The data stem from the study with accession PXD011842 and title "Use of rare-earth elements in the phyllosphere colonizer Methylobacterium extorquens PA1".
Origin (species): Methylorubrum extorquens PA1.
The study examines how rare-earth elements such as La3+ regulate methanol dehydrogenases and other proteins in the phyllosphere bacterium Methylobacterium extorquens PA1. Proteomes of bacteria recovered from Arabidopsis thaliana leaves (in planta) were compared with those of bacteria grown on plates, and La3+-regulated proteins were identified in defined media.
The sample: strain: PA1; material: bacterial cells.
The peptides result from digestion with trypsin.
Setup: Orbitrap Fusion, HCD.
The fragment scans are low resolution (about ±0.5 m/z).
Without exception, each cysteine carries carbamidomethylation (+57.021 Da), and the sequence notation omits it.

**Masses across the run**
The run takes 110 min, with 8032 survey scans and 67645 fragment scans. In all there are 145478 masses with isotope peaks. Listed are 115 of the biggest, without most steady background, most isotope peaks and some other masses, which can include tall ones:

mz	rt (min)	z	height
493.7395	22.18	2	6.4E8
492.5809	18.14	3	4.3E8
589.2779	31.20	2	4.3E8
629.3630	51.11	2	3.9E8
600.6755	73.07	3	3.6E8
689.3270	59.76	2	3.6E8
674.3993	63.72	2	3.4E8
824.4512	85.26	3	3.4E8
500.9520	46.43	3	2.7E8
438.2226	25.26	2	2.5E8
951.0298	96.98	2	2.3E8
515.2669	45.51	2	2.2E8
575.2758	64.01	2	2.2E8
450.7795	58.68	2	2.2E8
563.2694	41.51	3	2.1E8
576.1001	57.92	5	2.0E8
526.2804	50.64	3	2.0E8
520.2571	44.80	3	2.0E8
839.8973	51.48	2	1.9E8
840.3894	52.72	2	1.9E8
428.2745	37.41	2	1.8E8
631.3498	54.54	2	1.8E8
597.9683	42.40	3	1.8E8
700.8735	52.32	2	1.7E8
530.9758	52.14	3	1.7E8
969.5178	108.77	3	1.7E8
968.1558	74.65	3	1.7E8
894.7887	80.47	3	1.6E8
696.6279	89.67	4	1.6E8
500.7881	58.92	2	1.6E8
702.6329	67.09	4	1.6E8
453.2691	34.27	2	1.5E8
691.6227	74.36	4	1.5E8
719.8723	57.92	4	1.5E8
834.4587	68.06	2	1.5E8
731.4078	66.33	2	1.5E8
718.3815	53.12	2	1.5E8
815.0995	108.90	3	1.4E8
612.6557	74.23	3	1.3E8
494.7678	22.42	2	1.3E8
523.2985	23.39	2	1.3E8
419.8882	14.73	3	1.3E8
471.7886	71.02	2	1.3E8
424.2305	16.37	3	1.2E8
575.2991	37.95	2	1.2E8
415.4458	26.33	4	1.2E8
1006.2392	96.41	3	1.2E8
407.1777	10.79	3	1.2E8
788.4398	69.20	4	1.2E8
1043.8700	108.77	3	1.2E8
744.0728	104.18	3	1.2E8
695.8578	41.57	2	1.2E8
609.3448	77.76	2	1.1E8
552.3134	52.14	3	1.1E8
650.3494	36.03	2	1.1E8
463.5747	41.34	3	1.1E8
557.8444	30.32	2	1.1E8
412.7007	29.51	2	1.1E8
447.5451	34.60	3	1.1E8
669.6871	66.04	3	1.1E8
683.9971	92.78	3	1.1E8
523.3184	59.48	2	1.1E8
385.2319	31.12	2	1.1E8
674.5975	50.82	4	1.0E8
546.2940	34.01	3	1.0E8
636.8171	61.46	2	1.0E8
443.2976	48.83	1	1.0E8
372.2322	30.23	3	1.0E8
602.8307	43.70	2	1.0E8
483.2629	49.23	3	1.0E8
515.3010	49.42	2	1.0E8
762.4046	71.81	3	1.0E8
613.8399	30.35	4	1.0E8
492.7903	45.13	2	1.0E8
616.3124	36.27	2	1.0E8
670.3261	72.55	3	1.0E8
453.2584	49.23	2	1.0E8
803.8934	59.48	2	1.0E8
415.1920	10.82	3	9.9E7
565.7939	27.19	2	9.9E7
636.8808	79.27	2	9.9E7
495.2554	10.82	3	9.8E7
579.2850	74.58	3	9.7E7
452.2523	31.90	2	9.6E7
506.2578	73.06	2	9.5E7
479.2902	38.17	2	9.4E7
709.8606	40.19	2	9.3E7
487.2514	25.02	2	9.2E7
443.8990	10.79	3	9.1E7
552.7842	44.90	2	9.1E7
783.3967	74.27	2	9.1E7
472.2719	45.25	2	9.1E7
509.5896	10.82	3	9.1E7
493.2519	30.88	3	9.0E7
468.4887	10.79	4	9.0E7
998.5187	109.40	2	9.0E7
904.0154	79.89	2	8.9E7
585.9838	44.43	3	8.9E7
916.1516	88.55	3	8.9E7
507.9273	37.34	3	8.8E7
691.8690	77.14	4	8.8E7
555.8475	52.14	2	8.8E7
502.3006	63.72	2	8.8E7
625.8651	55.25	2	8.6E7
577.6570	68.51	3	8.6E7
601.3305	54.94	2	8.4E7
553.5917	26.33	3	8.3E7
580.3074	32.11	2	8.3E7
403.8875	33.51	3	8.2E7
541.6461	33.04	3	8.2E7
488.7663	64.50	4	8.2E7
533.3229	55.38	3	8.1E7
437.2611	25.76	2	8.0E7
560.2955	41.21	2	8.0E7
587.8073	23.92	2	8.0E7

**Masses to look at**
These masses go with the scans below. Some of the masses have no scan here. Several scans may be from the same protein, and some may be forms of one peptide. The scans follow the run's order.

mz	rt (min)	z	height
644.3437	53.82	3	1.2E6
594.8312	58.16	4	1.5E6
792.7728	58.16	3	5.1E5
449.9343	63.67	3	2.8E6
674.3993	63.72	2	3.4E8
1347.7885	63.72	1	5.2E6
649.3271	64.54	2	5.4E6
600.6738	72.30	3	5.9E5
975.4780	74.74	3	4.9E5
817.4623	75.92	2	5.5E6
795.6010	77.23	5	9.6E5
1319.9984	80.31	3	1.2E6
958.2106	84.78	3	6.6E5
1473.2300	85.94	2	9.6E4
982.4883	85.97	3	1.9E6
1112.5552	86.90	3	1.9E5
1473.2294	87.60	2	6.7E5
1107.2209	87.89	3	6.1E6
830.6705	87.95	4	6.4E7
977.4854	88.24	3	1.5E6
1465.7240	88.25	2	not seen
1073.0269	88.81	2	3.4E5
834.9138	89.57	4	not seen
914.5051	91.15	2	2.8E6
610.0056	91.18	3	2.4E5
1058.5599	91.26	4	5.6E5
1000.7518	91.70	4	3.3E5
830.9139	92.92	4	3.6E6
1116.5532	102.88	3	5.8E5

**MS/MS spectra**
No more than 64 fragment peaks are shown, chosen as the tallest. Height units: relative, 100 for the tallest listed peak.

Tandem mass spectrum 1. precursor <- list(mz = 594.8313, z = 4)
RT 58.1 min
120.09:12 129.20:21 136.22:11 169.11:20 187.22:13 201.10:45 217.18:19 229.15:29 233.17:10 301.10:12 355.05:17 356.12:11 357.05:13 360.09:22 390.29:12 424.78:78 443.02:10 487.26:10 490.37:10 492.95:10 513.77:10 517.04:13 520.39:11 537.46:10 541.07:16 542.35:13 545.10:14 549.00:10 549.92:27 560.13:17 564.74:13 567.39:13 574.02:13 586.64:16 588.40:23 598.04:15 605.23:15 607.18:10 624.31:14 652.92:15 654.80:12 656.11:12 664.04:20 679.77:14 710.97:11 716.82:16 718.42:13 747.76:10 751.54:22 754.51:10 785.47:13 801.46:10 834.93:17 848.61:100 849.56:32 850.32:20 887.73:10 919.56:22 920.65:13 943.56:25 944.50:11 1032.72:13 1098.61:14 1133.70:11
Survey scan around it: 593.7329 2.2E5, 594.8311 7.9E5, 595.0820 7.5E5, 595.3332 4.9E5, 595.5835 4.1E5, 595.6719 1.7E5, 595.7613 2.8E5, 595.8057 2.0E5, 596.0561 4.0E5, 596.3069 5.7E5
Peak identities:
- 390.29: y3+ +KDK
- 588.40: y5+ +VV
- 751.54: y6+ +Y
- 848.61: y7+ +P
- 424.78: y7++
- 919.56: y8+ +A
- 1032.72: y9+ +I
- 517.04: y9++
- 1133.70: y10+ +T
- 567.39: y10++
- 229.15: b2+ +VE
- 664.04: b13-H2O++
- 201.10: a2+
- 136.22: Imm-Y
- 849.56: y7+ isotope
- 920.65: y8+ isotope
Candidates, best first:
1) VENSDIKVGSTLTIAPYVVKDK (99%)
Protein: Methanol dehydrogenase, alpha subunit (mxaF, A0A1P8QPB7, Methylorubrum extorquens)

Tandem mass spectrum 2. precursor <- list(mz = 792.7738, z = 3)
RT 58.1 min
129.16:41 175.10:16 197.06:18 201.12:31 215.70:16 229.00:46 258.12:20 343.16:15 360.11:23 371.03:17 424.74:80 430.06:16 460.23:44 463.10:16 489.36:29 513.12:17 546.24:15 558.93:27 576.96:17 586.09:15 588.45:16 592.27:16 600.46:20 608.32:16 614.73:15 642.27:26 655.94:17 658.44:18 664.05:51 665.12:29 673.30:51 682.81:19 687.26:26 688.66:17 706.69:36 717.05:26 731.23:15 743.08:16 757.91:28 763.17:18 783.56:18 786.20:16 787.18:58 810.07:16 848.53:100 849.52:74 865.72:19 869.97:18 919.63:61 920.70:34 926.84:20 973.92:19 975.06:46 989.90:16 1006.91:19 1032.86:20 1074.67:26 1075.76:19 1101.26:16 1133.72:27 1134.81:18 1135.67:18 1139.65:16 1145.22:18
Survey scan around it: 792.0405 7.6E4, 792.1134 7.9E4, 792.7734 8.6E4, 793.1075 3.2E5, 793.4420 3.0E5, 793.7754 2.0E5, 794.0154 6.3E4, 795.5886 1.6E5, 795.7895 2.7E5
The same neutral mass as scan 1, at another charge and at about the same time. The peaks in common include that scan's y5+, y7+, y7++, y8+ and y10+.
Peak identities:
- 489.36: y4+
- 588.45: y5+ +V
- 848.53: y7+ +PY
- 424.74: y7++
- 919.63: y8+ +A
- 460.23: y8++
- 1133.72: y10+ +TI
- 1074.67: y20++
- 717.05: y20+++
- 343.16: b3+ +VEN
- 658.44: b6+ +SDI
- 673.30: b13++
- 129.16: y1-H2O+
- 664.05: b13-H2O++
- 201.12: a2+
- 920.70: y8+ isotope
- 1134.81: y10+ isotope
Candidates, best first:
1) VENSDIKVGSTLTIAPYVVKDK (99%)
Protein: Methanol dehydrogenase, alpha subunit (mxaF, A0A1P8QPB7, Methylorubrum extorquens)

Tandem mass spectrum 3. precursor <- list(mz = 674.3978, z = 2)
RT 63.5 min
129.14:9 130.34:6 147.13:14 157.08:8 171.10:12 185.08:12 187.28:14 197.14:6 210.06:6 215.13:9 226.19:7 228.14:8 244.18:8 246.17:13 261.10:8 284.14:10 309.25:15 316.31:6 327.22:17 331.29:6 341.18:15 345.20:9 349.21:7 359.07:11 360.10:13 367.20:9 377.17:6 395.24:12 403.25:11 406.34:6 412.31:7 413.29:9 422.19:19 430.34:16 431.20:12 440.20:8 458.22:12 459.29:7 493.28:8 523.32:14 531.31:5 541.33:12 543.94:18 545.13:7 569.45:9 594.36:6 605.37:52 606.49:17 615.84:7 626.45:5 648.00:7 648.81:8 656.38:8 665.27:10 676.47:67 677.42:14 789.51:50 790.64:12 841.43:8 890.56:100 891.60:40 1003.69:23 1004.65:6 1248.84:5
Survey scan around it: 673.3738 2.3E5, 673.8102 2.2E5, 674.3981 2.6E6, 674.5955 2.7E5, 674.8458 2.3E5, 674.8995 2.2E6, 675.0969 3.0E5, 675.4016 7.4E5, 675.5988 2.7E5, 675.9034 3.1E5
Peak identities:
- 147.13: y1+ +K
- 246.17: y2+ +V
- 605.37: y5+ +PYV
- 676.47: y6+ +A
- 789.51: y7+ +I
- 395.24: y7++
- 890.56: y8+ +T
- 1003.69: y9+ +L
- 1248.84: y12+ +GST
- 157.08: b2+ +VG
- 244.18: b3+ +S
- 458.22: b5+ +TL
- 228.14: y2-H2O+
- 493.28: y9-H2O++
- 543.94: y10-H2O++
- 615.84: y12-H2O++
- 226.19: b3-H2O+
- 440.20: b5-H2O+
- 541.33: b6-H2O+
- 430.34: a5+
- 531.31: a6+
- 129.14: a2+ or y1-H2O+
- 327.22: b4-H2O+ or y3-H2O+
- 345.20: b4+ or y3+
- 665.27: parent-H2O++
- 606.49: y5+ isotope
- 677.42: y6+ isotope
- 790.64: y7+ isotope
- 891.60: y8+ isotope
- 1004.65: y9+ isotope
Candidates, best first:
1) VGSTLTIAPYVVK (99%)
Protein: Methanol dehydrogenase, alpha subunit (mxaF, A0A1P8QPB7, Methylorubrum extorquens)

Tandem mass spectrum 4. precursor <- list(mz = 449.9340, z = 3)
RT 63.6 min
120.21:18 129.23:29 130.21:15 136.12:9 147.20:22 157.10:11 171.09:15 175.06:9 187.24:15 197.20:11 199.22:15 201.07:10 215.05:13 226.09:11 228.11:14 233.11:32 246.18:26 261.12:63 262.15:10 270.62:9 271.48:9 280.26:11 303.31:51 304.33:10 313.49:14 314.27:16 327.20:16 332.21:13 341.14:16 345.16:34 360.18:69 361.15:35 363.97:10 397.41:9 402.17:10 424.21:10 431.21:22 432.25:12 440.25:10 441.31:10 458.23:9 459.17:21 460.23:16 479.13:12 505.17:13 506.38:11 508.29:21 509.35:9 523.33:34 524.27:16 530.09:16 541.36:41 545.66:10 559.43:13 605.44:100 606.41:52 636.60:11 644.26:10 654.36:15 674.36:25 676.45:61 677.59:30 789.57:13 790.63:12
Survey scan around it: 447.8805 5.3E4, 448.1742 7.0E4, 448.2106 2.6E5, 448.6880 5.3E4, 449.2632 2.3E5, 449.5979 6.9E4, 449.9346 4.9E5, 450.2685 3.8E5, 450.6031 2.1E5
The same neutral mass as scan 3, in a different charge state and at about the same time. Recurring here: that scan's b2+, b5+, y1+, y2+, y5+, y6+ and y7+.
Peak identities:
- 147.20: y1+ +K
- 246.18: y2+ +V
- 508.29: y4+ +YV
- 605.44: y5+ +P
- 303.31: y5++
- 676.45: y6+ +A
- 789.57: y7+ +I
- 157.10: b2+ +VG
- 458.23: b5+ +STL
- 280.26: b6++ +T
- 226.09: b3-H2O+
- 440.25: b5-H2O+
- 654.36: b7-H2O+
- 327.20: b4-H2O+ or y3-H2O+
- 345.16: b4+ or y3+
- 136.12: Imm-Y
- 509.35: y4+ isotope
- 606.41: y5+ isotope
- 677.59: y6+ isotope
Candidates, best first:
1) VGSTLTIAPYVVK (99%)
Protein: Methanol dehydrogenase, alpha subunit (mxaF, A0A1P8QPB7, Methylorubrum extorquens)

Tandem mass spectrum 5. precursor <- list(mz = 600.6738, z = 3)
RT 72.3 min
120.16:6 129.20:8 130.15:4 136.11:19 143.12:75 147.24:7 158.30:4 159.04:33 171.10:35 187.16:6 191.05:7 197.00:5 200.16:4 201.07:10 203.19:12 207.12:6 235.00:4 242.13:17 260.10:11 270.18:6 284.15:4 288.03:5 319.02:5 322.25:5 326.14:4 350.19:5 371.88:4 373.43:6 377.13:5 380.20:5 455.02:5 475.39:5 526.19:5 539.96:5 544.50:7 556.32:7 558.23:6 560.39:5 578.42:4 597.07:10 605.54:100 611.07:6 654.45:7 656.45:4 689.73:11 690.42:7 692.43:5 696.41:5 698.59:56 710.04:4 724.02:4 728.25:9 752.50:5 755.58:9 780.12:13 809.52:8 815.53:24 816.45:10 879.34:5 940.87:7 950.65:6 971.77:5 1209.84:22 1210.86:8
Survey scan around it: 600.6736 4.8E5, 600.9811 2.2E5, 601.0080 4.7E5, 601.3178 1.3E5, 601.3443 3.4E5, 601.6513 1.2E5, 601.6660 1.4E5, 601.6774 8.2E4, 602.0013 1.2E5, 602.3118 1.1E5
Peak identities:
- 147.24: y1+ +K
- 260.10: y2+ +L
- 654.45: y6+
- 755.58: y7+ +T
- 1209.84: y12+
- 605.54: y12++
- 698.59: y13++ +W
- 780.12: y14++ +Y
- 815.53: y15++ +A
- 171.10: b2+ +GL
- 242.13: b3+ +A
- 203.19: b4++ +Y
- 129.20: y1-H2O+
- 143.12: a2+
- 689.73: y13-H2O++ or y13-NH3++
- 136.11: Imm-Y
- 159.04: Imm-W
- 1210.86: y12+ isotope
Candidates, best first:
1) GLAYWPGDGKTPALILK (99%)
Protein: Methanol dehydrogenase, alpha subunit (mxaF, A0A1P8QPB7, Methylorubrum extorquens)

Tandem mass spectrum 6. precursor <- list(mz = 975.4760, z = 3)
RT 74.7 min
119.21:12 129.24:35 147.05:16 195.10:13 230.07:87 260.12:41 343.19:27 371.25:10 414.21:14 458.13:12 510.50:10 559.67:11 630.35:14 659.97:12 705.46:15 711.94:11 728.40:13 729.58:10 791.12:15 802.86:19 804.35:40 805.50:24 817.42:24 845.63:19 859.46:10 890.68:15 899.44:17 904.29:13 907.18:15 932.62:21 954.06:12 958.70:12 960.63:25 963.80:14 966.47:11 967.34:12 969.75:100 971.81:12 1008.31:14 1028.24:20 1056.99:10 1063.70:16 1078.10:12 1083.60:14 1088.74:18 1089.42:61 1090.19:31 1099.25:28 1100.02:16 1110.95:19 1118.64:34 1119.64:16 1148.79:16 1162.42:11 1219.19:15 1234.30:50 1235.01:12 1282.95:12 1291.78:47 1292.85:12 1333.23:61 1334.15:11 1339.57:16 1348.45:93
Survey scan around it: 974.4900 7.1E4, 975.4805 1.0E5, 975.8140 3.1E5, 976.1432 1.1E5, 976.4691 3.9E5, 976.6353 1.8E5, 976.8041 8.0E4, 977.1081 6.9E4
Peak identities:
- 147.05: y1+ +K
- 260.12: y2+ +I
- 705.46: y6+
- 804.35: y7+ +V
- 932.62: y8+ +K
- 1118.64: y9+ +W
- 971.81: y17++
- 1028.24: y18++ +L
- 1063.70: y19++ +A
- 1099.25: y20++ +A
- 1148.79: y21++ +V
- 1234.30: y23++ +GN
- 1291.78: y24++ +D
- 1348.45: y25++ +L
- 899.44: y25+++
- 230.07: b2+ +TQ
- 343.19: b3+ +L
- 458.13: b4+ +D
- 728.40: b7+ +GNV
- 904.29: b18++
- 1110.95: b21++ +WKV
- 1333.23: b25++
- 129.24: y1-H2O+
- 966.47: b10-NH3+
- 845.63: b17-H2O++
- 969.75: parent-H2O+++
- 805.50: y7+ isotope
- 1119.64: y9+ isotope
Candidates, best first:
1) TQLDGNVAALNAETGETVWKVENSDIK + a sodium ion in place of a proton (+21.982 Da) (site open) (90%)
Protein: Methanol dehydrogenase, alpha subunit (mxaF, A0A1P8QPB7, Methylorubrum extorquens)

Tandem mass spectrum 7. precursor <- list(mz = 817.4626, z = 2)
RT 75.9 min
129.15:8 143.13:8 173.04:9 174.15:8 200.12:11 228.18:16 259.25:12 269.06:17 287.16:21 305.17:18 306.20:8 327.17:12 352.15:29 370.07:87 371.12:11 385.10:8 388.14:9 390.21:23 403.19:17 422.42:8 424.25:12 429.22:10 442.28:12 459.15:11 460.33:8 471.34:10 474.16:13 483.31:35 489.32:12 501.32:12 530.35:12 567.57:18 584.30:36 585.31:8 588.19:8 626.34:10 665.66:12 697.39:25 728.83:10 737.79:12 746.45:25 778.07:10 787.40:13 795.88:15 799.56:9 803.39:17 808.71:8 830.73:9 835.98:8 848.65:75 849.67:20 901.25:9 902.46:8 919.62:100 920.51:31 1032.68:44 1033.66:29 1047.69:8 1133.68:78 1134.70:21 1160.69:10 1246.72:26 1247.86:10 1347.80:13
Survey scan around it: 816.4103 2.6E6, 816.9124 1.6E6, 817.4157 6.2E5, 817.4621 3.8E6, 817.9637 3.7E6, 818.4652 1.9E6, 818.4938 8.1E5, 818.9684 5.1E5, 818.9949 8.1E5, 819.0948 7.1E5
Compared with scan 1, the neutral mass is about 742.39 Da lighter. Recurring here: scan 1's y3+, y7+, y8+, y9+, y10+ and y10++.
Peak identities:
- 390.21: y3+ +KDK
- 489.32: y4+ +V
- 848.65: y7+ +PYV
- 919.62: y8+ +A
- 1032.68: y9+ +I
- 1133.68: y10+ +T
- 567.57: y10++
- 1246.72: y11+ +L
- 1347.80: y12+ +T
- 746.45: y14++ +GS
- 143.13: b1+ +(+43.01)-V
- 200.12: b2+ +G
- 287.16: b3+ +S
- 388.14: b4+ +T
- 501.32: b5+ +L
- 129.15: y1-H2O+
- 471.34: y4-H2O+
- 269.06: b3-H2O+
- 370.07: b4-H2O+
- 483.31: b5-H2O+
- 584.30: b6-H2O+
- 697.39: b7-H2O+
- 259.25: a3+
- 808.71: parent-H2O++
- 371.12: b4-H2O+ isotope
- 849.67: y7+ isotope
- 920.51: y8+ isotope
- 1033.66: y9+ isotope
- 1134.70: y10+ isotope
- 1247.86: y11+ isotope
Candidates, best first:
1) (+43.01)-VGSTLTIAPYVVKDK (90%)
Protein: Methanol dehydrogenase, alpha subunit (mxaF, A0A1P8QPB7, Methylorubrum extorquens)

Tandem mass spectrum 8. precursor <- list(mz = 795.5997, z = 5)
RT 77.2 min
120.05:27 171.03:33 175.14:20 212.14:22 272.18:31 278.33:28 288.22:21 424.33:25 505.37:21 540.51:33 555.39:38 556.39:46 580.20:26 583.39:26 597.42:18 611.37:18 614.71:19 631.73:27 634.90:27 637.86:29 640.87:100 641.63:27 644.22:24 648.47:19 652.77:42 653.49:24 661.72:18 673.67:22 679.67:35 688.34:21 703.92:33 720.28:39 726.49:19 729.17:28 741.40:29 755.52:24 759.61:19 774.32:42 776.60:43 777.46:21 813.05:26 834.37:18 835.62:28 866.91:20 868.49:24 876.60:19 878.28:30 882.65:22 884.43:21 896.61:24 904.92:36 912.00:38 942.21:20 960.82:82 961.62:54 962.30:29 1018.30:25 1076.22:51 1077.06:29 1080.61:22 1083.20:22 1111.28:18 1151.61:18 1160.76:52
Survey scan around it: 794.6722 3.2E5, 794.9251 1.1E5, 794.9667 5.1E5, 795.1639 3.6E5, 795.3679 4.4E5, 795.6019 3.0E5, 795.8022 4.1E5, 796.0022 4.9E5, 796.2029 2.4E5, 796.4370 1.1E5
Peak identities:
- 175.14: y1+ +R
- 505.37: y9++
- 776.60: y13++
- 960.82: y17++
- 640.87: y17+++
- 1018.30: y18++ +D
- 1160.76: y21++ +GLD
- 774.32: y21+++
- 835.62: y23+++ +AL
- 424.33: b3+ +M(+15.99)YI
- 611.37: b10++
- 661.72: b11++ +T
- 644.22: b5-H2O+
- 120.05: Imm-F
Candidates, best first:
1) M(+15.99)YIHTSFPNNTFALGLDDPGTILWQDKPKQNPAAR selected as M+1 (55%)
2) M(+15.99)YIHTSFPNNTFALGLDDPGTILWQDKPKQN(+0.98)PAAR (20%)
3) M(+15.99)YIHTSFPNNTFALGLDDPGTILWQDKPKQ(+0.98)NPAAR (10%)
Protein: Methanol dehydrogenase, alpha subunit (mxaF, A0A1P8QPB7, Methylorubrum extorquens)

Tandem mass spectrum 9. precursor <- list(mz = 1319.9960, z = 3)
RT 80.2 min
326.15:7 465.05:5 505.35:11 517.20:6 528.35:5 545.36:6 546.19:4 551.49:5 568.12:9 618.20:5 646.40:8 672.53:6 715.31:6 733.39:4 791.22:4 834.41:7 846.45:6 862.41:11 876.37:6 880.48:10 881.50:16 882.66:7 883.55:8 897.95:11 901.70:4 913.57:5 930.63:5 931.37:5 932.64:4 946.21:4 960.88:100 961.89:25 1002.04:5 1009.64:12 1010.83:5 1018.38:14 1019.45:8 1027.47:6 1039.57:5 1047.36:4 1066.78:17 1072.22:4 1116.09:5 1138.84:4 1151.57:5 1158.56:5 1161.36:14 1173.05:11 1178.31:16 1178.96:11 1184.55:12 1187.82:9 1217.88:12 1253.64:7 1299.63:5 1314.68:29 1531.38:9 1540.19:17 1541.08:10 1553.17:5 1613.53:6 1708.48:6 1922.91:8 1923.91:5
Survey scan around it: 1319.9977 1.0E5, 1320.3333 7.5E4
Peak identities:
- 528.35: y5+
- 881.50: y8+ +PKQ
- 1009.64: y9+ +K
- 505.35: y9++
- 1253.64: y11+ +Q(+0.98)D
- 960.88: y17++
- 1018.38: y18++ +D
- 1161.36: y21++ +GLD
- 1217.88: y22++ +L
- 1540.19: y28++
- 1613.53: y29++ +F
- 1184.55: y32+++ +HTS
- 545.36: b4+
- 646.40: b5+ +T
- 733.39: b6+ +S
- 880.48: b7+ +F
- 1922.91: b17+
- 1178.31: y32-H2O+++
- 715.31: b6-H2O+
- 862.41: b7-H2O+
- 882.66: y8+ isotope
- 1010.83: y9+ isotope
- 1923.91: b17+ isotope
Candidates, best first:
1) MYIHTSFPNNTFALGLDDPGTILWQ(+0.98)DKPKQNPAAR (80%)
Protein: Methanol dehydrogenase, alpha subunit (mxaF, A0A1P8QPB7, Methylorubrum extorquens), if the peptide is right

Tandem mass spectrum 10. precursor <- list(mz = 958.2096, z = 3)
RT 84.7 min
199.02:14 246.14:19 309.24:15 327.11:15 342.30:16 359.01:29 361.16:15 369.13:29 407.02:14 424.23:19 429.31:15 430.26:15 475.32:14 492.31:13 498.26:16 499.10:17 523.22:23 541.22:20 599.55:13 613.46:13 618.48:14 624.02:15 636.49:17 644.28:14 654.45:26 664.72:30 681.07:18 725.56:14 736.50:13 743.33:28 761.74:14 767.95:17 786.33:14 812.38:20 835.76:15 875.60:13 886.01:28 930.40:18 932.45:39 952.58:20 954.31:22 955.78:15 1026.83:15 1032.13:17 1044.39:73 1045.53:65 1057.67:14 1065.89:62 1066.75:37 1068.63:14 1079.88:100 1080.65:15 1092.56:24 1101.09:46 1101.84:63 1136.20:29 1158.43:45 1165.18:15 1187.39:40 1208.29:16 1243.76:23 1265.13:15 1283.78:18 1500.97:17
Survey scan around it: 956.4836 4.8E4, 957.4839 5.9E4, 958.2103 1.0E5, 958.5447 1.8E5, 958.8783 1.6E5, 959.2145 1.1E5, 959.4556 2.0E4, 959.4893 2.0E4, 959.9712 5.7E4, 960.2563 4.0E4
Peak identities:
- 644.28: y6+
- 875.60: y9+ +SSG
- 932.45: y10+ +G
- 523.22: y11++ +I
- 1158.43: y12+ +I
- 1500.97: y15+ +DKV
- 886.01: y17++ +VK(+43.01)
- 1065.89: y20++ +PYV
- 1101.09: y21++ +A
- 1208.29: y23++ +TI
- 1265.13: y24++ +L
- 743.33: b8+
- 327.11: b4-H2O+
- 541.22: b6-H2O+
- 430.26: a5+
Candidates, best first:
1) VGSTLTIAPYVVK(+43.01)DKVIIGSSGAELGVR (30%)
2) VGSTLTIAPYVVKDK(+43.01)VIIGSSGAELGVR (10%)
Protein: Methanol dehydrogenase, alpha subunit (mxaF, A0A1P8QPB7, Methylorubrum extorquens), if the peptide is right

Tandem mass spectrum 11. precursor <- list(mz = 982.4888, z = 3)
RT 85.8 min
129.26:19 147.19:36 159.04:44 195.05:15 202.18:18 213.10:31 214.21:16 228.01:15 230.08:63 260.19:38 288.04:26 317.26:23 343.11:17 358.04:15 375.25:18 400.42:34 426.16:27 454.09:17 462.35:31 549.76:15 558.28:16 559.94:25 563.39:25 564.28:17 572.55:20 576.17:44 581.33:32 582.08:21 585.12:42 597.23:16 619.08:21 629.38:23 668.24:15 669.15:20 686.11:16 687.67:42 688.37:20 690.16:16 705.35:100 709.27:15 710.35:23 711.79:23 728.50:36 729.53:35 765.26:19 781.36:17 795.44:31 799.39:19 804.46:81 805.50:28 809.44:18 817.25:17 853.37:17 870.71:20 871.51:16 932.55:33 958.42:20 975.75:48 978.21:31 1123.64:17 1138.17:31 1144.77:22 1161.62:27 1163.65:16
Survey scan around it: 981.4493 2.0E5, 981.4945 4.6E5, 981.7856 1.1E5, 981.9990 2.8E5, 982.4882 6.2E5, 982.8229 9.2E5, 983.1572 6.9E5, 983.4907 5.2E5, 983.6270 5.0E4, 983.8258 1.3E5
Against scan 6, the neutral mass is about 21.04 Da heavier. Recurring here: that scan's b2+, b3+, y1+, y2+, y6+ and y7+.
Peak identities:
- 147.19: y1+ +K
- 260.19: y2+ +I
- 375.25: y3+ +D
- 462.35: y4+ +S
- 576.17: y5+ +N
- 705.35: y6+ +E
- 804.46: y7+ +V
- 1161.62: y9+ +WK(+43.01)
- 581.33: y9++
- 230.08: b2+ +TQ
- 343.11: b3+ +L
- 629.38: b6+ +DGN
- 799.39: b8+ +VA
- 400.42: b8++
- 728.50: b15++
- 688.37: y6-NH3+
- 213.10: b2-NH3+
- 710.35: b7-H2O+
- 781.36: b8-H2O+
- 202.18: a2+
- 159.04: Imm-W
- 805.50: y7+ isotope
Candidates, best first:
1) TQLDGNVAALNAETGETVWK(+43.01)VENSDIK (90%)
Protein: Methanol dehydrogenase, alpha subunit (mxaF, A0A1P8QPB7, Methylorubrum extorquens)

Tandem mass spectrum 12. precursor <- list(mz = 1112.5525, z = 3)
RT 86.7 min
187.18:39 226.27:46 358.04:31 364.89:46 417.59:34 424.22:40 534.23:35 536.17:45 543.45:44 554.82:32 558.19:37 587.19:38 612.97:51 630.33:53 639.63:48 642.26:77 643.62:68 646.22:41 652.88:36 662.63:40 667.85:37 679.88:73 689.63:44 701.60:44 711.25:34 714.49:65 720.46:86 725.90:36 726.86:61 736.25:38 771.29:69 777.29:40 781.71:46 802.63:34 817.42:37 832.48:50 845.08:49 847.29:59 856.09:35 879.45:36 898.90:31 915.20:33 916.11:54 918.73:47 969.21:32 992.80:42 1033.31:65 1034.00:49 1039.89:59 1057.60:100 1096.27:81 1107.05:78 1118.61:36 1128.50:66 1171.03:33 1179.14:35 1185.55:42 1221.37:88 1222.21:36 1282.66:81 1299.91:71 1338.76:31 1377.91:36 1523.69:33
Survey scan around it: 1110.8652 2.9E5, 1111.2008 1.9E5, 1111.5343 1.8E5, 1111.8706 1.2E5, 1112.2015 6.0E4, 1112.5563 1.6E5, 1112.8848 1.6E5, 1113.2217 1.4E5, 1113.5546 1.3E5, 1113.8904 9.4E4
Peak identities:
- 1128.50: y9+
- 1185.55: y10+ +G
- 1282.66: y11+ +P
- 898.90: y16++
- 424.22: b3+ +M(+15.99)YI
- 1221.37: b10+
- 856.09: b15++
- 1222.21: b10+ isotope
Candidates, best first:
1) M(+15.99)YIHTSFPNNTFALGLDDPGTILWQDKPK (90%)
Protein: Methanol dehydrogenase, alpha subunit (mxaF, A0A1P8QPB7, Methylorubrum extorquens)

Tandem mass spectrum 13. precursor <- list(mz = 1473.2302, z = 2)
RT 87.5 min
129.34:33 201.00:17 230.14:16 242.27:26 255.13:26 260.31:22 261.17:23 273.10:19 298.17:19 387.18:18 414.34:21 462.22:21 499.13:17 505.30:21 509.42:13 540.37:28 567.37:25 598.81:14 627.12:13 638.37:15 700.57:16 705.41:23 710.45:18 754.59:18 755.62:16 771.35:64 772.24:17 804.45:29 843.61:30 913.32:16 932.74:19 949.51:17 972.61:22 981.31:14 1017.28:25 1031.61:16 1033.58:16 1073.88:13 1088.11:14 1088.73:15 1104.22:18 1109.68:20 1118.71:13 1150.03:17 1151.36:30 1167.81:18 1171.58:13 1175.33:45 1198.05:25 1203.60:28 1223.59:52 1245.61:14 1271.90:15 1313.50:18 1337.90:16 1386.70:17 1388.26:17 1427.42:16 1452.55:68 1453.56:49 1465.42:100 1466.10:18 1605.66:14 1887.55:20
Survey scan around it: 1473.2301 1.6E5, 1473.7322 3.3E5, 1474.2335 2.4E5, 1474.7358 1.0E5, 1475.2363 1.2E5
Peak identities:
- 260.31: y2+ +IK
- 462.22: y4+ +SD
- 705.41: y6+ +EN
- 804.45: y7+ +V
- 1118.71: y9+ +WK
- 1017.28: y18++
- 1088.11: y20++ +AA
- 1223.59: y23++ +GNV
- 273.10: b2+ +(+43.01)-TQ
- 771.35: b7+
- 913.32: b9+ +AA
- 242.27: y2-H2O+
- 255.13: b2-H2O+
- 540.37: b5-H2O+
- 772.24: b7+ isotope
Candidates, best first:
1) (+43.01)-TQLDGNVAALNAETGETVWKVENSDIK (35%)
Protein: Methanol dehydrogenase, alpha subunit (mxaF, A0A1P8QPB7, Methylorubrum extorquens), if the peptide is right

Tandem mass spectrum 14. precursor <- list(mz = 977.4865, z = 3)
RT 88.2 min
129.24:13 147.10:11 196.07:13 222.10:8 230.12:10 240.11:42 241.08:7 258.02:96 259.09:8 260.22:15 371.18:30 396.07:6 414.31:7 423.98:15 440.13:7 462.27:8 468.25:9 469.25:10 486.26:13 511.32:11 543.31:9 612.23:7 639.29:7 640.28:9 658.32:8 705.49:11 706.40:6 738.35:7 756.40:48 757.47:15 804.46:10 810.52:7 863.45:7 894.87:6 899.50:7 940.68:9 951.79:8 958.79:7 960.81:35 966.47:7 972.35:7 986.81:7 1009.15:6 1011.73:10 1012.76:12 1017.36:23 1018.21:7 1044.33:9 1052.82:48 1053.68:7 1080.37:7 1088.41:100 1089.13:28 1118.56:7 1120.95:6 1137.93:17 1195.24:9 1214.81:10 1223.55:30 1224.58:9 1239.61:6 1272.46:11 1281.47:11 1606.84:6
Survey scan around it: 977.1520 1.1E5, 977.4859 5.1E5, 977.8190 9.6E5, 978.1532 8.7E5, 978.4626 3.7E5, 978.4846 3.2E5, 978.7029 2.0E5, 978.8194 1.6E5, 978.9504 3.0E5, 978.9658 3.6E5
Relative to scan 6, the neutral mass is about 6.03 Da heavier. Recurring here: scan 6's y1+, y2+, y7+ and y9+.
Peak identities:
- 147.10: y1+ +K
- 260.22: y2+ +I
- 462.27: y4+ +SD
- 804.46: y7+ +VEN
- 1118.56: y9+ +WK
- 960.81: y17++
- 1017.36: y18++ +L
- 1052.82: y19++ +A
- 1088.41: y20++ +A
- 1137.93: y21++ +V
- 1223.55: y23++ +GN
- 258.02: b2+ +(+27.99)-TQ
- 371.18: b3+ +L
- 486.26: b4+ +D
- 543.31: b5+ +G
- 756.40: b7+ +NV
- 414.31: b8++ +A
- 240.11: b2-H2O+
- 468.25: b4-H2O+
- 469.25: b4-NH3+
- 639.29: b6-H2O+
- 640.28: b6-NH3+
- 738.35: b7-H2O+
- 230.12: a2+
- 757.47: b7+ isotope
Candidates, best first:
1) (+27.99)-TQLDGNVAALNAETGETVWKVENSDIK (90%)
Protein: Methanol dehydrogenase, alpha subunit (mxaF, A0A1P8QPB7, Methylorubrum extorquens)

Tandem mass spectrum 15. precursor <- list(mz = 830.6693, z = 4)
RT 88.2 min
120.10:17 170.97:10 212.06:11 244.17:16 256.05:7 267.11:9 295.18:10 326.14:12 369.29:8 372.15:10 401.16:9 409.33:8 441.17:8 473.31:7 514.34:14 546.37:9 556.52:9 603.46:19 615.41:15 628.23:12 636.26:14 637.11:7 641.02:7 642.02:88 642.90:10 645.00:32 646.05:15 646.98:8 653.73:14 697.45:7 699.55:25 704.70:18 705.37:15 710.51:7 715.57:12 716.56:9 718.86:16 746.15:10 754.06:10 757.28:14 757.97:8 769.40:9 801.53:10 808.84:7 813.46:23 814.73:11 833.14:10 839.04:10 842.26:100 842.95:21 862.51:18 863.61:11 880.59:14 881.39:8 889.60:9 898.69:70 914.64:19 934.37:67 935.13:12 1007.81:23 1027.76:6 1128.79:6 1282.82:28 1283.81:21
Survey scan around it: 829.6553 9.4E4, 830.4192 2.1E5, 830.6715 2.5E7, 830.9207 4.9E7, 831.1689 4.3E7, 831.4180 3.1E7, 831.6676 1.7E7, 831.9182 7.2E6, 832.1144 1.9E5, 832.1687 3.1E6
Compared with scan 12, this peptide measures about 15.99 Da lighter. The peaks in common include that scan's y9+, y11+ and y16++.
Peak identities:
- 244.17: y2+ +PK
- 372.15: y3+ +K
- 615.41: y5+ +QD
- 801.53: y6+ +W
- 914.64: y7+ +L
- 1027.76: y8+ +I
- 514.34: y8++
- 1128.79: y9+ +T
- 1282.82: y11+ +PG
- 642.02: y11++
- 699.55: y12++ +D
- 813.46: y14++ +LD
- 842.26: y15++ +G
- 898.69: y16++ +L
- 934.37: y17++ +A
- 1007.81: y18++ +F
- 295.18: b2+ +MY
- 880.59: b7+
- 441.17: b7++
- 546.37: b9++ +PN
- 603.46: b10++ +N
- 833.14: y15-H2O++
- 862.51: b7-H2O+
- 645.00: b11-H2O++
- 839.04: b15-H2O++
- 267.11: a2+
- 705.37: a6+
- 120.10: Imm-F
- 863.61: b7-H2O+ isotope
- 1283.81: y11+ isotope
Candidates, best first:
1) MYIHTSFPNNTFALGLDDPGTILWQDKPK (99%)
Protein: Methanol dehydrogenase, alpha subunit (mxaF, A0A1P8QPB7, Methylorubrum extorquens)

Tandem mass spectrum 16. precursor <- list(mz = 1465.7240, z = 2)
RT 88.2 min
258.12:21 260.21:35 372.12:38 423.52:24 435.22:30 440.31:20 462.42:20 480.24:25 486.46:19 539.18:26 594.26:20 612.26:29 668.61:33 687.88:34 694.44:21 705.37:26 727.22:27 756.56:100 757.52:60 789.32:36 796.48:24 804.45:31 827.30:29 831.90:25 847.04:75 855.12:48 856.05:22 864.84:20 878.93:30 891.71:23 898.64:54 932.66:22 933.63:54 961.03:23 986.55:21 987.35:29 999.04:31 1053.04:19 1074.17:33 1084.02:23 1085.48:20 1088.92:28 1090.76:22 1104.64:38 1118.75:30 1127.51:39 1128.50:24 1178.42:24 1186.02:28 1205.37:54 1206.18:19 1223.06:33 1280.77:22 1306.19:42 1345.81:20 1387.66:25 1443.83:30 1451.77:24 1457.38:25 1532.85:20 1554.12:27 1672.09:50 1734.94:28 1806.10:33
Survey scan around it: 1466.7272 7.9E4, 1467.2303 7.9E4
The same neutral mass as scan 14, at another charge and at about the same time. The peaks in common include that scan's b2+, b4+, b7+, y2+, y4+, y7+ and y9+.
Peak identities:
- 260.21: y2+ +IK
- 462.42: y4+ +SD
- 705.37: y6+ +EN
- 804.45: y7+ +V
- 932.66: y8+ +K
- 1118.75: y9+ +W
- 1734.94: y15+
- 1806.10: y16+ +A
- 1280.77: y24++
- 258.12: b2+ +(+27.99)-TQ
- 486.46: b4+ +LD
- 756.56: b7+ +GNV
- 827.30: b8+ +A
- 898.64: b9+ +A
- 1178.42: b22++
- 757.52: b7+ isotope
Candidates, best first:
1) (+27.99)-TQLDGNVAALNAETGETVWKVENSDIK (85%)
Protein: Methanol dehydrogenase, alpha subunit (mxaF, A0A1P8QPB7, Methylorubrum extorquens)

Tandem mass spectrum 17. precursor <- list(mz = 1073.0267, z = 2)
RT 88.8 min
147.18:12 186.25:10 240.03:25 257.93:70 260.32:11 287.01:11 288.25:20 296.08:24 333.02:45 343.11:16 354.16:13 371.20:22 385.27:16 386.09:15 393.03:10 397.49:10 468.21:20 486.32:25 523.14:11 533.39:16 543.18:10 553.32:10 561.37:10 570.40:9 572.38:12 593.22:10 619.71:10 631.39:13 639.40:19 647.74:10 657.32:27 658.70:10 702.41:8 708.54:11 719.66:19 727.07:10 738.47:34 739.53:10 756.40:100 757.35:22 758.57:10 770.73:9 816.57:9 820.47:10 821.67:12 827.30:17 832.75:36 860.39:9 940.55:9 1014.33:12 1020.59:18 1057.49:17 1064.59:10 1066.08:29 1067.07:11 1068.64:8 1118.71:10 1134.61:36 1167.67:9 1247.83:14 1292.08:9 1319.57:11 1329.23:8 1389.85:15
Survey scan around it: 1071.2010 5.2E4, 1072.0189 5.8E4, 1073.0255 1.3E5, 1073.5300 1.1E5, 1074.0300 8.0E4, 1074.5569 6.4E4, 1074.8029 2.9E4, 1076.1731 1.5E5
Relative to scan 16, the neutral mass is about 785.39 Da lighter. Recurring here: that scan's b4+, b7+ and b8+. Moved by the same mass: scan 16's y8+ to 147.18 (y1+ here), y16+ to 1020.59 (y9+ here).
Peak identities:
- 147.18: y1+ +K
- 533.39: y4+ +TVW
- 820.47: y7+ +TGE
- 1020.59: y9+ +AE
- 1134.61: y10+ +N
- 1247.83: y11+ +L
- 1389.85: y13+ +AA
- 371.20: b3+ +(+27.99)-TQL
- 486.32: b4+ +D
- 543.18: b5+ +G
- 657.32: b6+ +N
- 756.40: b7+ +V
- 827.30: b8+ +A
- 702.41: y6-NH3+
- 354.16: b3-NH3+
- 468.21: b4-H2O+
- 639.40: b6-H2O+
- 738.47: b7-H2O+
- 739.53: b7-H2O+ isotope
- 757.35: b7+ isotope
Candidates, best first:
1) (+27.99)-TQLDGNVAALNAETGETVWK (90%)
Protein: Methanol dehydrogenase, alpha subunit (mxaF, A0A1P8QPB7, Methylorubrum extorquens)

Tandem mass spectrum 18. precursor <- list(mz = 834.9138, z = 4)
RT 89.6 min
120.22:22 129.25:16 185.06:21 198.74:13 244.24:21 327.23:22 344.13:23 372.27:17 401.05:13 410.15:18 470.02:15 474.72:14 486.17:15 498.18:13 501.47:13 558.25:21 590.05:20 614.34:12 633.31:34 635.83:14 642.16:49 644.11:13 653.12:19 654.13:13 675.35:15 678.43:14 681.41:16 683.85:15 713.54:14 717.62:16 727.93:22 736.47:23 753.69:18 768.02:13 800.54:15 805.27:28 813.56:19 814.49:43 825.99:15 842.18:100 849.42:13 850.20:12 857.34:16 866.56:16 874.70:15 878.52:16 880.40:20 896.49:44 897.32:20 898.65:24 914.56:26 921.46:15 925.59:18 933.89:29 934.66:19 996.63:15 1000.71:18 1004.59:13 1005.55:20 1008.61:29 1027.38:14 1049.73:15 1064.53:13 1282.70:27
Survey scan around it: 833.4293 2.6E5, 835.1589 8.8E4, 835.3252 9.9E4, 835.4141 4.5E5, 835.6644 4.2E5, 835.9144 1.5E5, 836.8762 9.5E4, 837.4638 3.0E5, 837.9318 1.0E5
Peak identities:
- 244.24: y2+ +PK
- 372.27: y3+ +K
- 914.56: y7+
- 1282.70: y11+
- 642.16: y11++
- 813.56: y14++ +LDD
- 842.18: y15++ +G
- 898.65: y16++ +L
- 814.49: y22+++
- 896.49: b7+
- 129.25: y1-H2O+
- 878.52: b7-H2O+
- 120.22: Imm-F
- 897.32: b7+ isotope
Candidates, best first:
1) M(+15.99)YIHTSFPNN(+0.98)TFALGLDDPGTILWQDKPK (40%)
2) M(+15.99)YIHTSFPN(+0.98)NTFALGLDDPGTILWQDKPK (30%)
3) M(+15.99)YIHTSFPNNTFALGLDDPGTILWQDKPK selected as M+1 (10%)
Protein: Methanol dehydrogenase, alpha subunit (mxaF, A0A1P8QPB7, Methylorubrum extorquens)

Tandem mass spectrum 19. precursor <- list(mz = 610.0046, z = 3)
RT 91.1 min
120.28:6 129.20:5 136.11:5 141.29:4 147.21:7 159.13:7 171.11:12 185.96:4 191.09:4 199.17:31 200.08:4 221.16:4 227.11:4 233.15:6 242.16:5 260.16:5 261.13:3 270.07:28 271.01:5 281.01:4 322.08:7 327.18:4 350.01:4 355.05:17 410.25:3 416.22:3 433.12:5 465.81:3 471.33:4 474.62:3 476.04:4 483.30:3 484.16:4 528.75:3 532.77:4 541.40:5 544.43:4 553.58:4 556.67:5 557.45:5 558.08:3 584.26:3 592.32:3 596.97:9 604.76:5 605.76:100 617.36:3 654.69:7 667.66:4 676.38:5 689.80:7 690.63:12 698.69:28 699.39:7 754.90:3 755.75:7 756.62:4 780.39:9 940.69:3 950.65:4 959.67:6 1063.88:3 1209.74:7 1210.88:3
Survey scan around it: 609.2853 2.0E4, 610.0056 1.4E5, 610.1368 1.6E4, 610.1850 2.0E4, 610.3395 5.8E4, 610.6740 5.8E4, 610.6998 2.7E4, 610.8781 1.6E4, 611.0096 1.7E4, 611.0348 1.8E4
Compared with scan 5, the neutral mass is about 27.99 Da heavier. Recurring here: that scan's y1+, y2+, y6+, y12+, y12++, y13++ and y14++. Shifted by that mass: scan 5's b2+ to 199.17, b3+ to 270.07.
Peak identities:
- 147.21: y1+ +K
- 260.16: y2+ +L
- 654.69: y6+
- 940.69: y9+ +GKT
- 1209.74: y12+ +PGD
- 605.76: y12++
- 698.69: y13++ +W
- 780.39: y14++ +Y
- 199.17: b2+ +(+27.99)-GL
- 270.07: b3+ +A
- 433.12: b4+ +Y
- 171.11: a2+
- 136.11: Imm-Y
- 159.13: Imm-W
- 1210.88: y12+ isotope
Candidates, best first:
1) (+27.99)-GLAYWPGDGKTPALILK (85%)
Protein: Methanol dehydrogenase, alpha subunit (mxaF, A0A1P8QPB7, Methylorubrum extorquens)

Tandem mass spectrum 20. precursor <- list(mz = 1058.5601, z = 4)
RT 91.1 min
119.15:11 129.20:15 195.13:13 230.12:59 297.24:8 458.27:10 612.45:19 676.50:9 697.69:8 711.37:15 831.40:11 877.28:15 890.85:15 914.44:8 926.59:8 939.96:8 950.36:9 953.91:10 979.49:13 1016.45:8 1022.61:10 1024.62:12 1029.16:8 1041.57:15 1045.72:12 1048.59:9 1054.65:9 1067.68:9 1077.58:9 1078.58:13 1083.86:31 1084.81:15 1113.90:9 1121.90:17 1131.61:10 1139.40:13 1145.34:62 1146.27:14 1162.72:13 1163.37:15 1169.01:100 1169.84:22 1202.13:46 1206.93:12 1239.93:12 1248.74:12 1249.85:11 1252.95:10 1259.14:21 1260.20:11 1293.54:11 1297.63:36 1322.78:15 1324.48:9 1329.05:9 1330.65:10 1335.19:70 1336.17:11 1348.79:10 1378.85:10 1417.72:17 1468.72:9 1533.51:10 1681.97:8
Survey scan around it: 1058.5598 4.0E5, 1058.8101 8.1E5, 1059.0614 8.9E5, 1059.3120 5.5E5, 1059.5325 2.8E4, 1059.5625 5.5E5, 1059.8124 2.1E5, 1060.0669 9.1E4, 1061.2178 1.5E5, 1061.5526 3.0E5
Against scan 3, the neutral mass is about 2883.43 Da heavier. Recurring here: that scan's y6+, y8+ and y12+.
Peak identities:
- 676.50: y6+
- 890.85: y8+ +TI
- 1248.74: y12+
- 1131.61: y21++
- 1324.48: y24++ +TVW
- 926.59: y25+++ +E
- 1417.72: y26++ +G
- 1045.72: y29+++ +AET
- 1083.86: y30+++ +N
- 1145.34: y32+++ +AL
- 1169.01: y33+++ +A
- 1202.13: y34+++ +V
- 1239.93: y35+++ +N
- 1259.14: y36+++ +G
- 1335.19: y38+++ +LD
- 230.12: b2+ +TQ
- 458.27: b4+ +LD
- 1297.63: b13+
- 1378.85: b26++
- 129.20: y1-H2O+
- 939.96: y26-NH3+++
- 612.45: b6-NH3+
- 711.37: b7-NH3+
- 1249.85: y12+ isotope
Candidates, best first:
1) TQLDGNVAALNAETGETVWKVENSDIKVGSTLTIAPYVVK (90%)
Protein: Methanol dehydrogenase, alpha subunit (mxaF, A0A1P8QPB7, Methylorubrum extorquens)

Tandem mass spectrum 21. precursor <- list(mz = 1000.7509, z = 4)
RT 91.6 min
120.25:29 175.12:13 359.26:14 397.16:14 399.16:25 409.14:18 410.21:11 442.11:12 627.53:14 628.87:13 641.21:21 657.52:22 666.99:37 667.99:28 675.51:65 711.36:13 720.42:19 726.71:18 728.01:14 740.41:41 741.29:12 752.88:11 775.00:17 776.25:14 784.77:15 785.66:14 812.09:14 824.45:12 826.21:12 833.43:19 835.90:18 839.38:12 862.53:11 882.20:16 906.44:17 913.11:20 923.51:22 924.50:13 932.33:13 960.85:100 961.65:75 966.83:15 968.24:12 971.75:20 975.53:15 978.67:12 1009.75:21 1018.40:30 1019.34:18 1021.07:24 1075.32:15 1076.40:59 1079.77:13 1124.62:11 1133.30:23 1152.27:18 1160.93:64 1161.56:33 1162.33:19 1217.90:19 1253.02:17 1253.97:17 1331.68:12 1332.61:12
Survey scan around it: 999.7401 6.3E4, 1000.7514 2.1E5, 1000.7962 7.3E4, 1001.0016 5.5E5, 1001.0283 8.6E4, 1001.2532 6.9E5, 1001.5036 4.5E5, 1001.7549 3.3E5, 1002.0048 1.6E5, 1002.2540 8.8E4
Peak identities: none
Candidates, best first: no peptide assigned

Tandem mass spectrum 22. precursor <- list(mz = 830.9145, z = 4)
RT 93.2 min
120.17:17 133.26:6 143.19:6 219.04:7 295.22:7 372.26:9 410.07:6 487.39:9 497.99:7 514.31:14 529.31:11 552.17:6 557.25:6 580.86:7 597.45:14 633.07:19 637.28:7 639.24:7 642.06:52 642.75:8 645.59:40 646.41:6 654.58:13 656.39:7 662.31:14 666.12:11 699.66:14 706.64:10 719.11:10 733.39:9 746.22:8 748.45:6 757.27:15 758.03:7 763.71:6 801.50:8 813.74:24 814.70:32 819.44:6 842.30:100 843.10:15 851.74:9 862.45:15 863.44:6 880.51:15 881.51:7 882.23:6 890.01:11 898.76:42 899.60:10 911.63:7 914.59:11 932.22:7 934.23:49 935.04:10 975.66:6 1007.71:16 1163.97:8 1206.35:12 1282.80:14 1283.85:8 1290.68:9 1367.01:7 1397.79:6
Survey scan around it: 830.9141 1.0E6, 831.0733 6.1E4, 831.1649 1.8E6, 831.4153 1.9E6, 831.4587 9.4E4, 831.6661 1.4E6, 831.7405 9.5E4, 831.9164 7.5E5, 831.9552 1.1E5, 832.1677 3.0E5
Compared with scan 15, this peptide measures about 0.98 Da heavier. The peaks in common include that scan's y11+, y11++, y12++, y14++, y15++, y16++, y17++ and y18++.
Peak identities:
- 372.26: y3+ +KPK
- 487.39: y4+ +D
- 801.50: y6+ +WQ
- 914.59: y7+ +L
- 514.31: y8++ +I
- 1282.80: y11+ +PGT
- 642.06: y11++
- 1397.79: y12+ +D
- 699.66: y12++
- 757.27: y13++ +D
- 813.74: y14++ +L
- 842.30: y15++ +G
- 898.76: y16++ +L
- 934.23: y17++ +A
- 1007.71: y18++ +F
- 814.70: y22+++
- 295.22: b2+ +MY
- 733.39: b6+
- 880.51: b7+ +F
- 1206.35: b10+ +PN(+0.98)N
- 654.58: b11++ +T
- 597.45: y5-H2O+
- 862.45: b7-H2O+
- 1290.68: b11-NH3+
- 645.59: b11-H2O++
- 120.17: Imm-F
- 863.44: b7-H2O+ isotope
- 881.51: b7+ isotope
- 1283.85: y11+ isotope
Candidates, best first:
1) MYIHTSFPN(+0.98)NTFALGLDDPGTILWQDKPK (50%)
2) MYIHTSFPNN(+0.98)TFALGLDDPGTILWQDKPK (40%)
Protein: Methanol dehydrogenase, alpha subunit (mxaF, A0A1P8QPB7, Methylorubrum extorquens)

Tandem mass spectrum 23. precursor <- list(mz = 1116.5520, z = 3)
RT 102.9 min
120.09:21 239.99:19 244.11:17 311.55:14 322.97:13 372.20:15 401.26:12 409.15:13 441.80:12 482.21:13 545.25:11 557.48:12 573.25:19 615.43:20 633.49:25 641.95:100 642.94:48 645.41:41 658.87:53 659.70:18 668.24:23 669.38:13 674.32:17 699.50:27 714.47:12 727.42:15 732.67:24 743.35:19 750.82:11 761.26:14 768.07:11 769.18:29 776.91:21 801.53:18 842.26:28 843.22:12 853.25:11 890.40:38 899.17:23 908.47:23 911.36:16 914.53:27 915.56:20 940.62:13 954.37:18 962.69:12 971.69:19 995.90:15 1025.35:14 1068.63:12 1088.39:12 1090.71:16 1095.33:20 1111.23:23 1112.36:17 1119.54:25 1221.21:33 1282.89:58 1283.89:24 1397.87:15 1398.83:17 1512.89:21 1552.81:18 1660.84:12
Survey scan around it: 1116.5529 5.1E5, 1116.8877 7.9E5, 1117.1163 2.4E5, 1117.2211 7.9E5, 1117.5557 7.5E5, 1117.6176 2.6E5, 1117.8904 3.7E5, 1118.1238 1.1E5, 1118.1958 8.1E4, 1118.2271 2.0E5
Against scan 15, this peptide measures about 27.99 Da heavier. Shared peaks include that scan's y5+, y6+, y7+, y11+, y11++, y12++ and y15++. Shifted by that mass: that scan's b7+ to 908.47.
Peak identities:
- 615.43: y5+
- 801.53: y6+ +W
- 401.26: y6++
- 914.53: y7+ +L
- 1282.89: y11+
- 641.95: y11++
- 1397.87: y12+ +D
- 699.50: y12++
- 1512.89: y13+ +D
- 842.26: y15++ +GL
- 971.69: y26+++
- 573.25: b4+
- 674.32: b5+ +T
- 761.26: b6+ +S
- 908.47: b7+ +F
- 1119.54: b9+ +PN
- 776.91: b13++
- 743.35: b6-H2O+
- 890.40: b7-H2O+
- 658.87: b11-H2O++
- 244.11: y2+ or y4++
- 372.20: y3+ or b6-H2O++
- 1552.81: b13+ or b27++
- 120.09: Imm-F
- 915.56: y7+ isotope
- 1283.89: y11+ isotope
Candidates, best first:
1) (+27.99)-MYIHTSFPNNTFALGLDDPGTILWQDKPK (80%)
Protein: Methanol dehydrogenase, alpha subunit (mxaF, A0A1P8QPB7, Methylorubrum extorquens), if the peptide is right

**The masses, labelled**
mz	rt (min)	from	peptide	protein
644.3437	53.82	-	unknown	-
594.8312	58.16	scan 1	VENSDIKVGSTLTIAPYVVKDK	mxaF
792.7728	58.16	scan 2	VENSDIKVGSTLTIAPYVVKDK	mxaF
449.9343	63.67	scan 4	VGSTLTIAPYVVK	mxaF
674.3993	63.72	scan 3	VGSTLTIAPYVVK	mxaF
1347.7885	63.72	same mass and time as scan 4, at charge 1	VGSTLTIAPYVVK	mxaF
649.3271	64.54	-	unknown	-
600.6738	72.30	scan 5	GLAYWPGDGKTPALILK	mxaF
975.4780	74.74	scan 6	TQLDGNVAALNAETGETVWKVENSDIK, carrying a sodium ion in place of a proton (+21.982 Da) at an undetermined site	mxaF
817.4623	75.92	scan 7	(+43.01)-VGSTLTIAPYVVKDK	mxaF
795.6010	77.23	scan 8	M(+15.99)YIHTSFPNNTFALGLDDPGTILWQDKPKQNPAAR selected as M+1 (modification uncertain)	mxaF
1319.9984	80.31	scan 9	MYIHTSFPNNTFALGLDDPGTILWQ(+0.98)DKPKQNPAAR (uncertain)	mxaF, if the peptide is right
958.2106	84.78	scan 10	VGSTLTIAPYVVK(+43.01)DKVIIGSSGAELGVR (only a guess)	mxaF, if the peptide is right
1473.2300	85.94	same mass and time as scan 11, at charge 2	TQLDGNVAALNAETGETVWK(+43.01)VENSDIK	mxaF
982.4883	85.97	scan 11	TQLDGNVAALNAETGETVWK(+43.01)VENSDIK	mxaF
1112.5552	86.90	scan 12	M(+15.99)YIHTSFPNNTFALGLDDPGTILWQDKPK	mxaF
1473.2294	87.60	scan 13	(+43.01)-TQLDGNVAALNAETGETVWKVENSDIK (only a guess)	mxaF, if the peptide is right
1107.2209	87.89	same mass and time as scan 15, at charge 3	MYIHTSFPNNTFALGLDDPGTILWQDKPK	mxaF
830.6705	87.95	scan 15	MYIHTSFPNNTFALGLDDPGTILWQDKPK	mxaF
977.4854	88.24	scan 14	(+27.99)-TQLDGNVAALNAETGETVWKVENSDIK	mxaF
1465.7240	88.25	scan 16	(+27.99)-TQLDGNVAALNAETGETVWKVENSDIK	mxaF
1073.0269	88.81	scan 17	(+27.99)-TQLDGNVAALNAETGETVWK	mxaF
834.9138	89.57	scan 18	M(+15.99)YIHTSFPNN(+0.98)TFALGLDDPGTILWQDKPK (modification uncertain)	mxaF
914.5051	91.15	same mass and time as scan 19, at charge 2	(+27.99)-GLAYWPGDGKTPALILK	mxaF
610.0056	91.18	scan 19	(+27.99)-GLAYWPGDGKTPALILK	mxaF
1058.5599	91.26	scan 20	TQLDGNVAALNAETGETVWKVENSDIKVGSTLTIAPYVVK	mxaF
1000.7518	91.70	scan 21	unknown	-
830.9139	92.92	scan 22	MYIHTSFPN(+0.98)NTFALGLDDPGTILWQDKPK (site uncertain)	mxaF
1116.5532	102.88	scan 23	(+27.99)-MYIHTSFPNNTFALGLDDPGTILWQDKPK (uncertain)	mxaF, if the peptide is right

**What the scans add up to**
- Scans 1, 2, 3, 4, 5, 6, 7, 8, 11, 12, 14, 15, 16, 17, 18, 19, 20 and 22: 9 peptides of Methanol dehydrogenase, alpha subunit (mxaF, A0A1P8QPB7, Methylorubrum extorquens). These scans cover residues 92-126 and 137-195 of its 626 residues. Scans 9, 10, 13 and 23 may belong here too.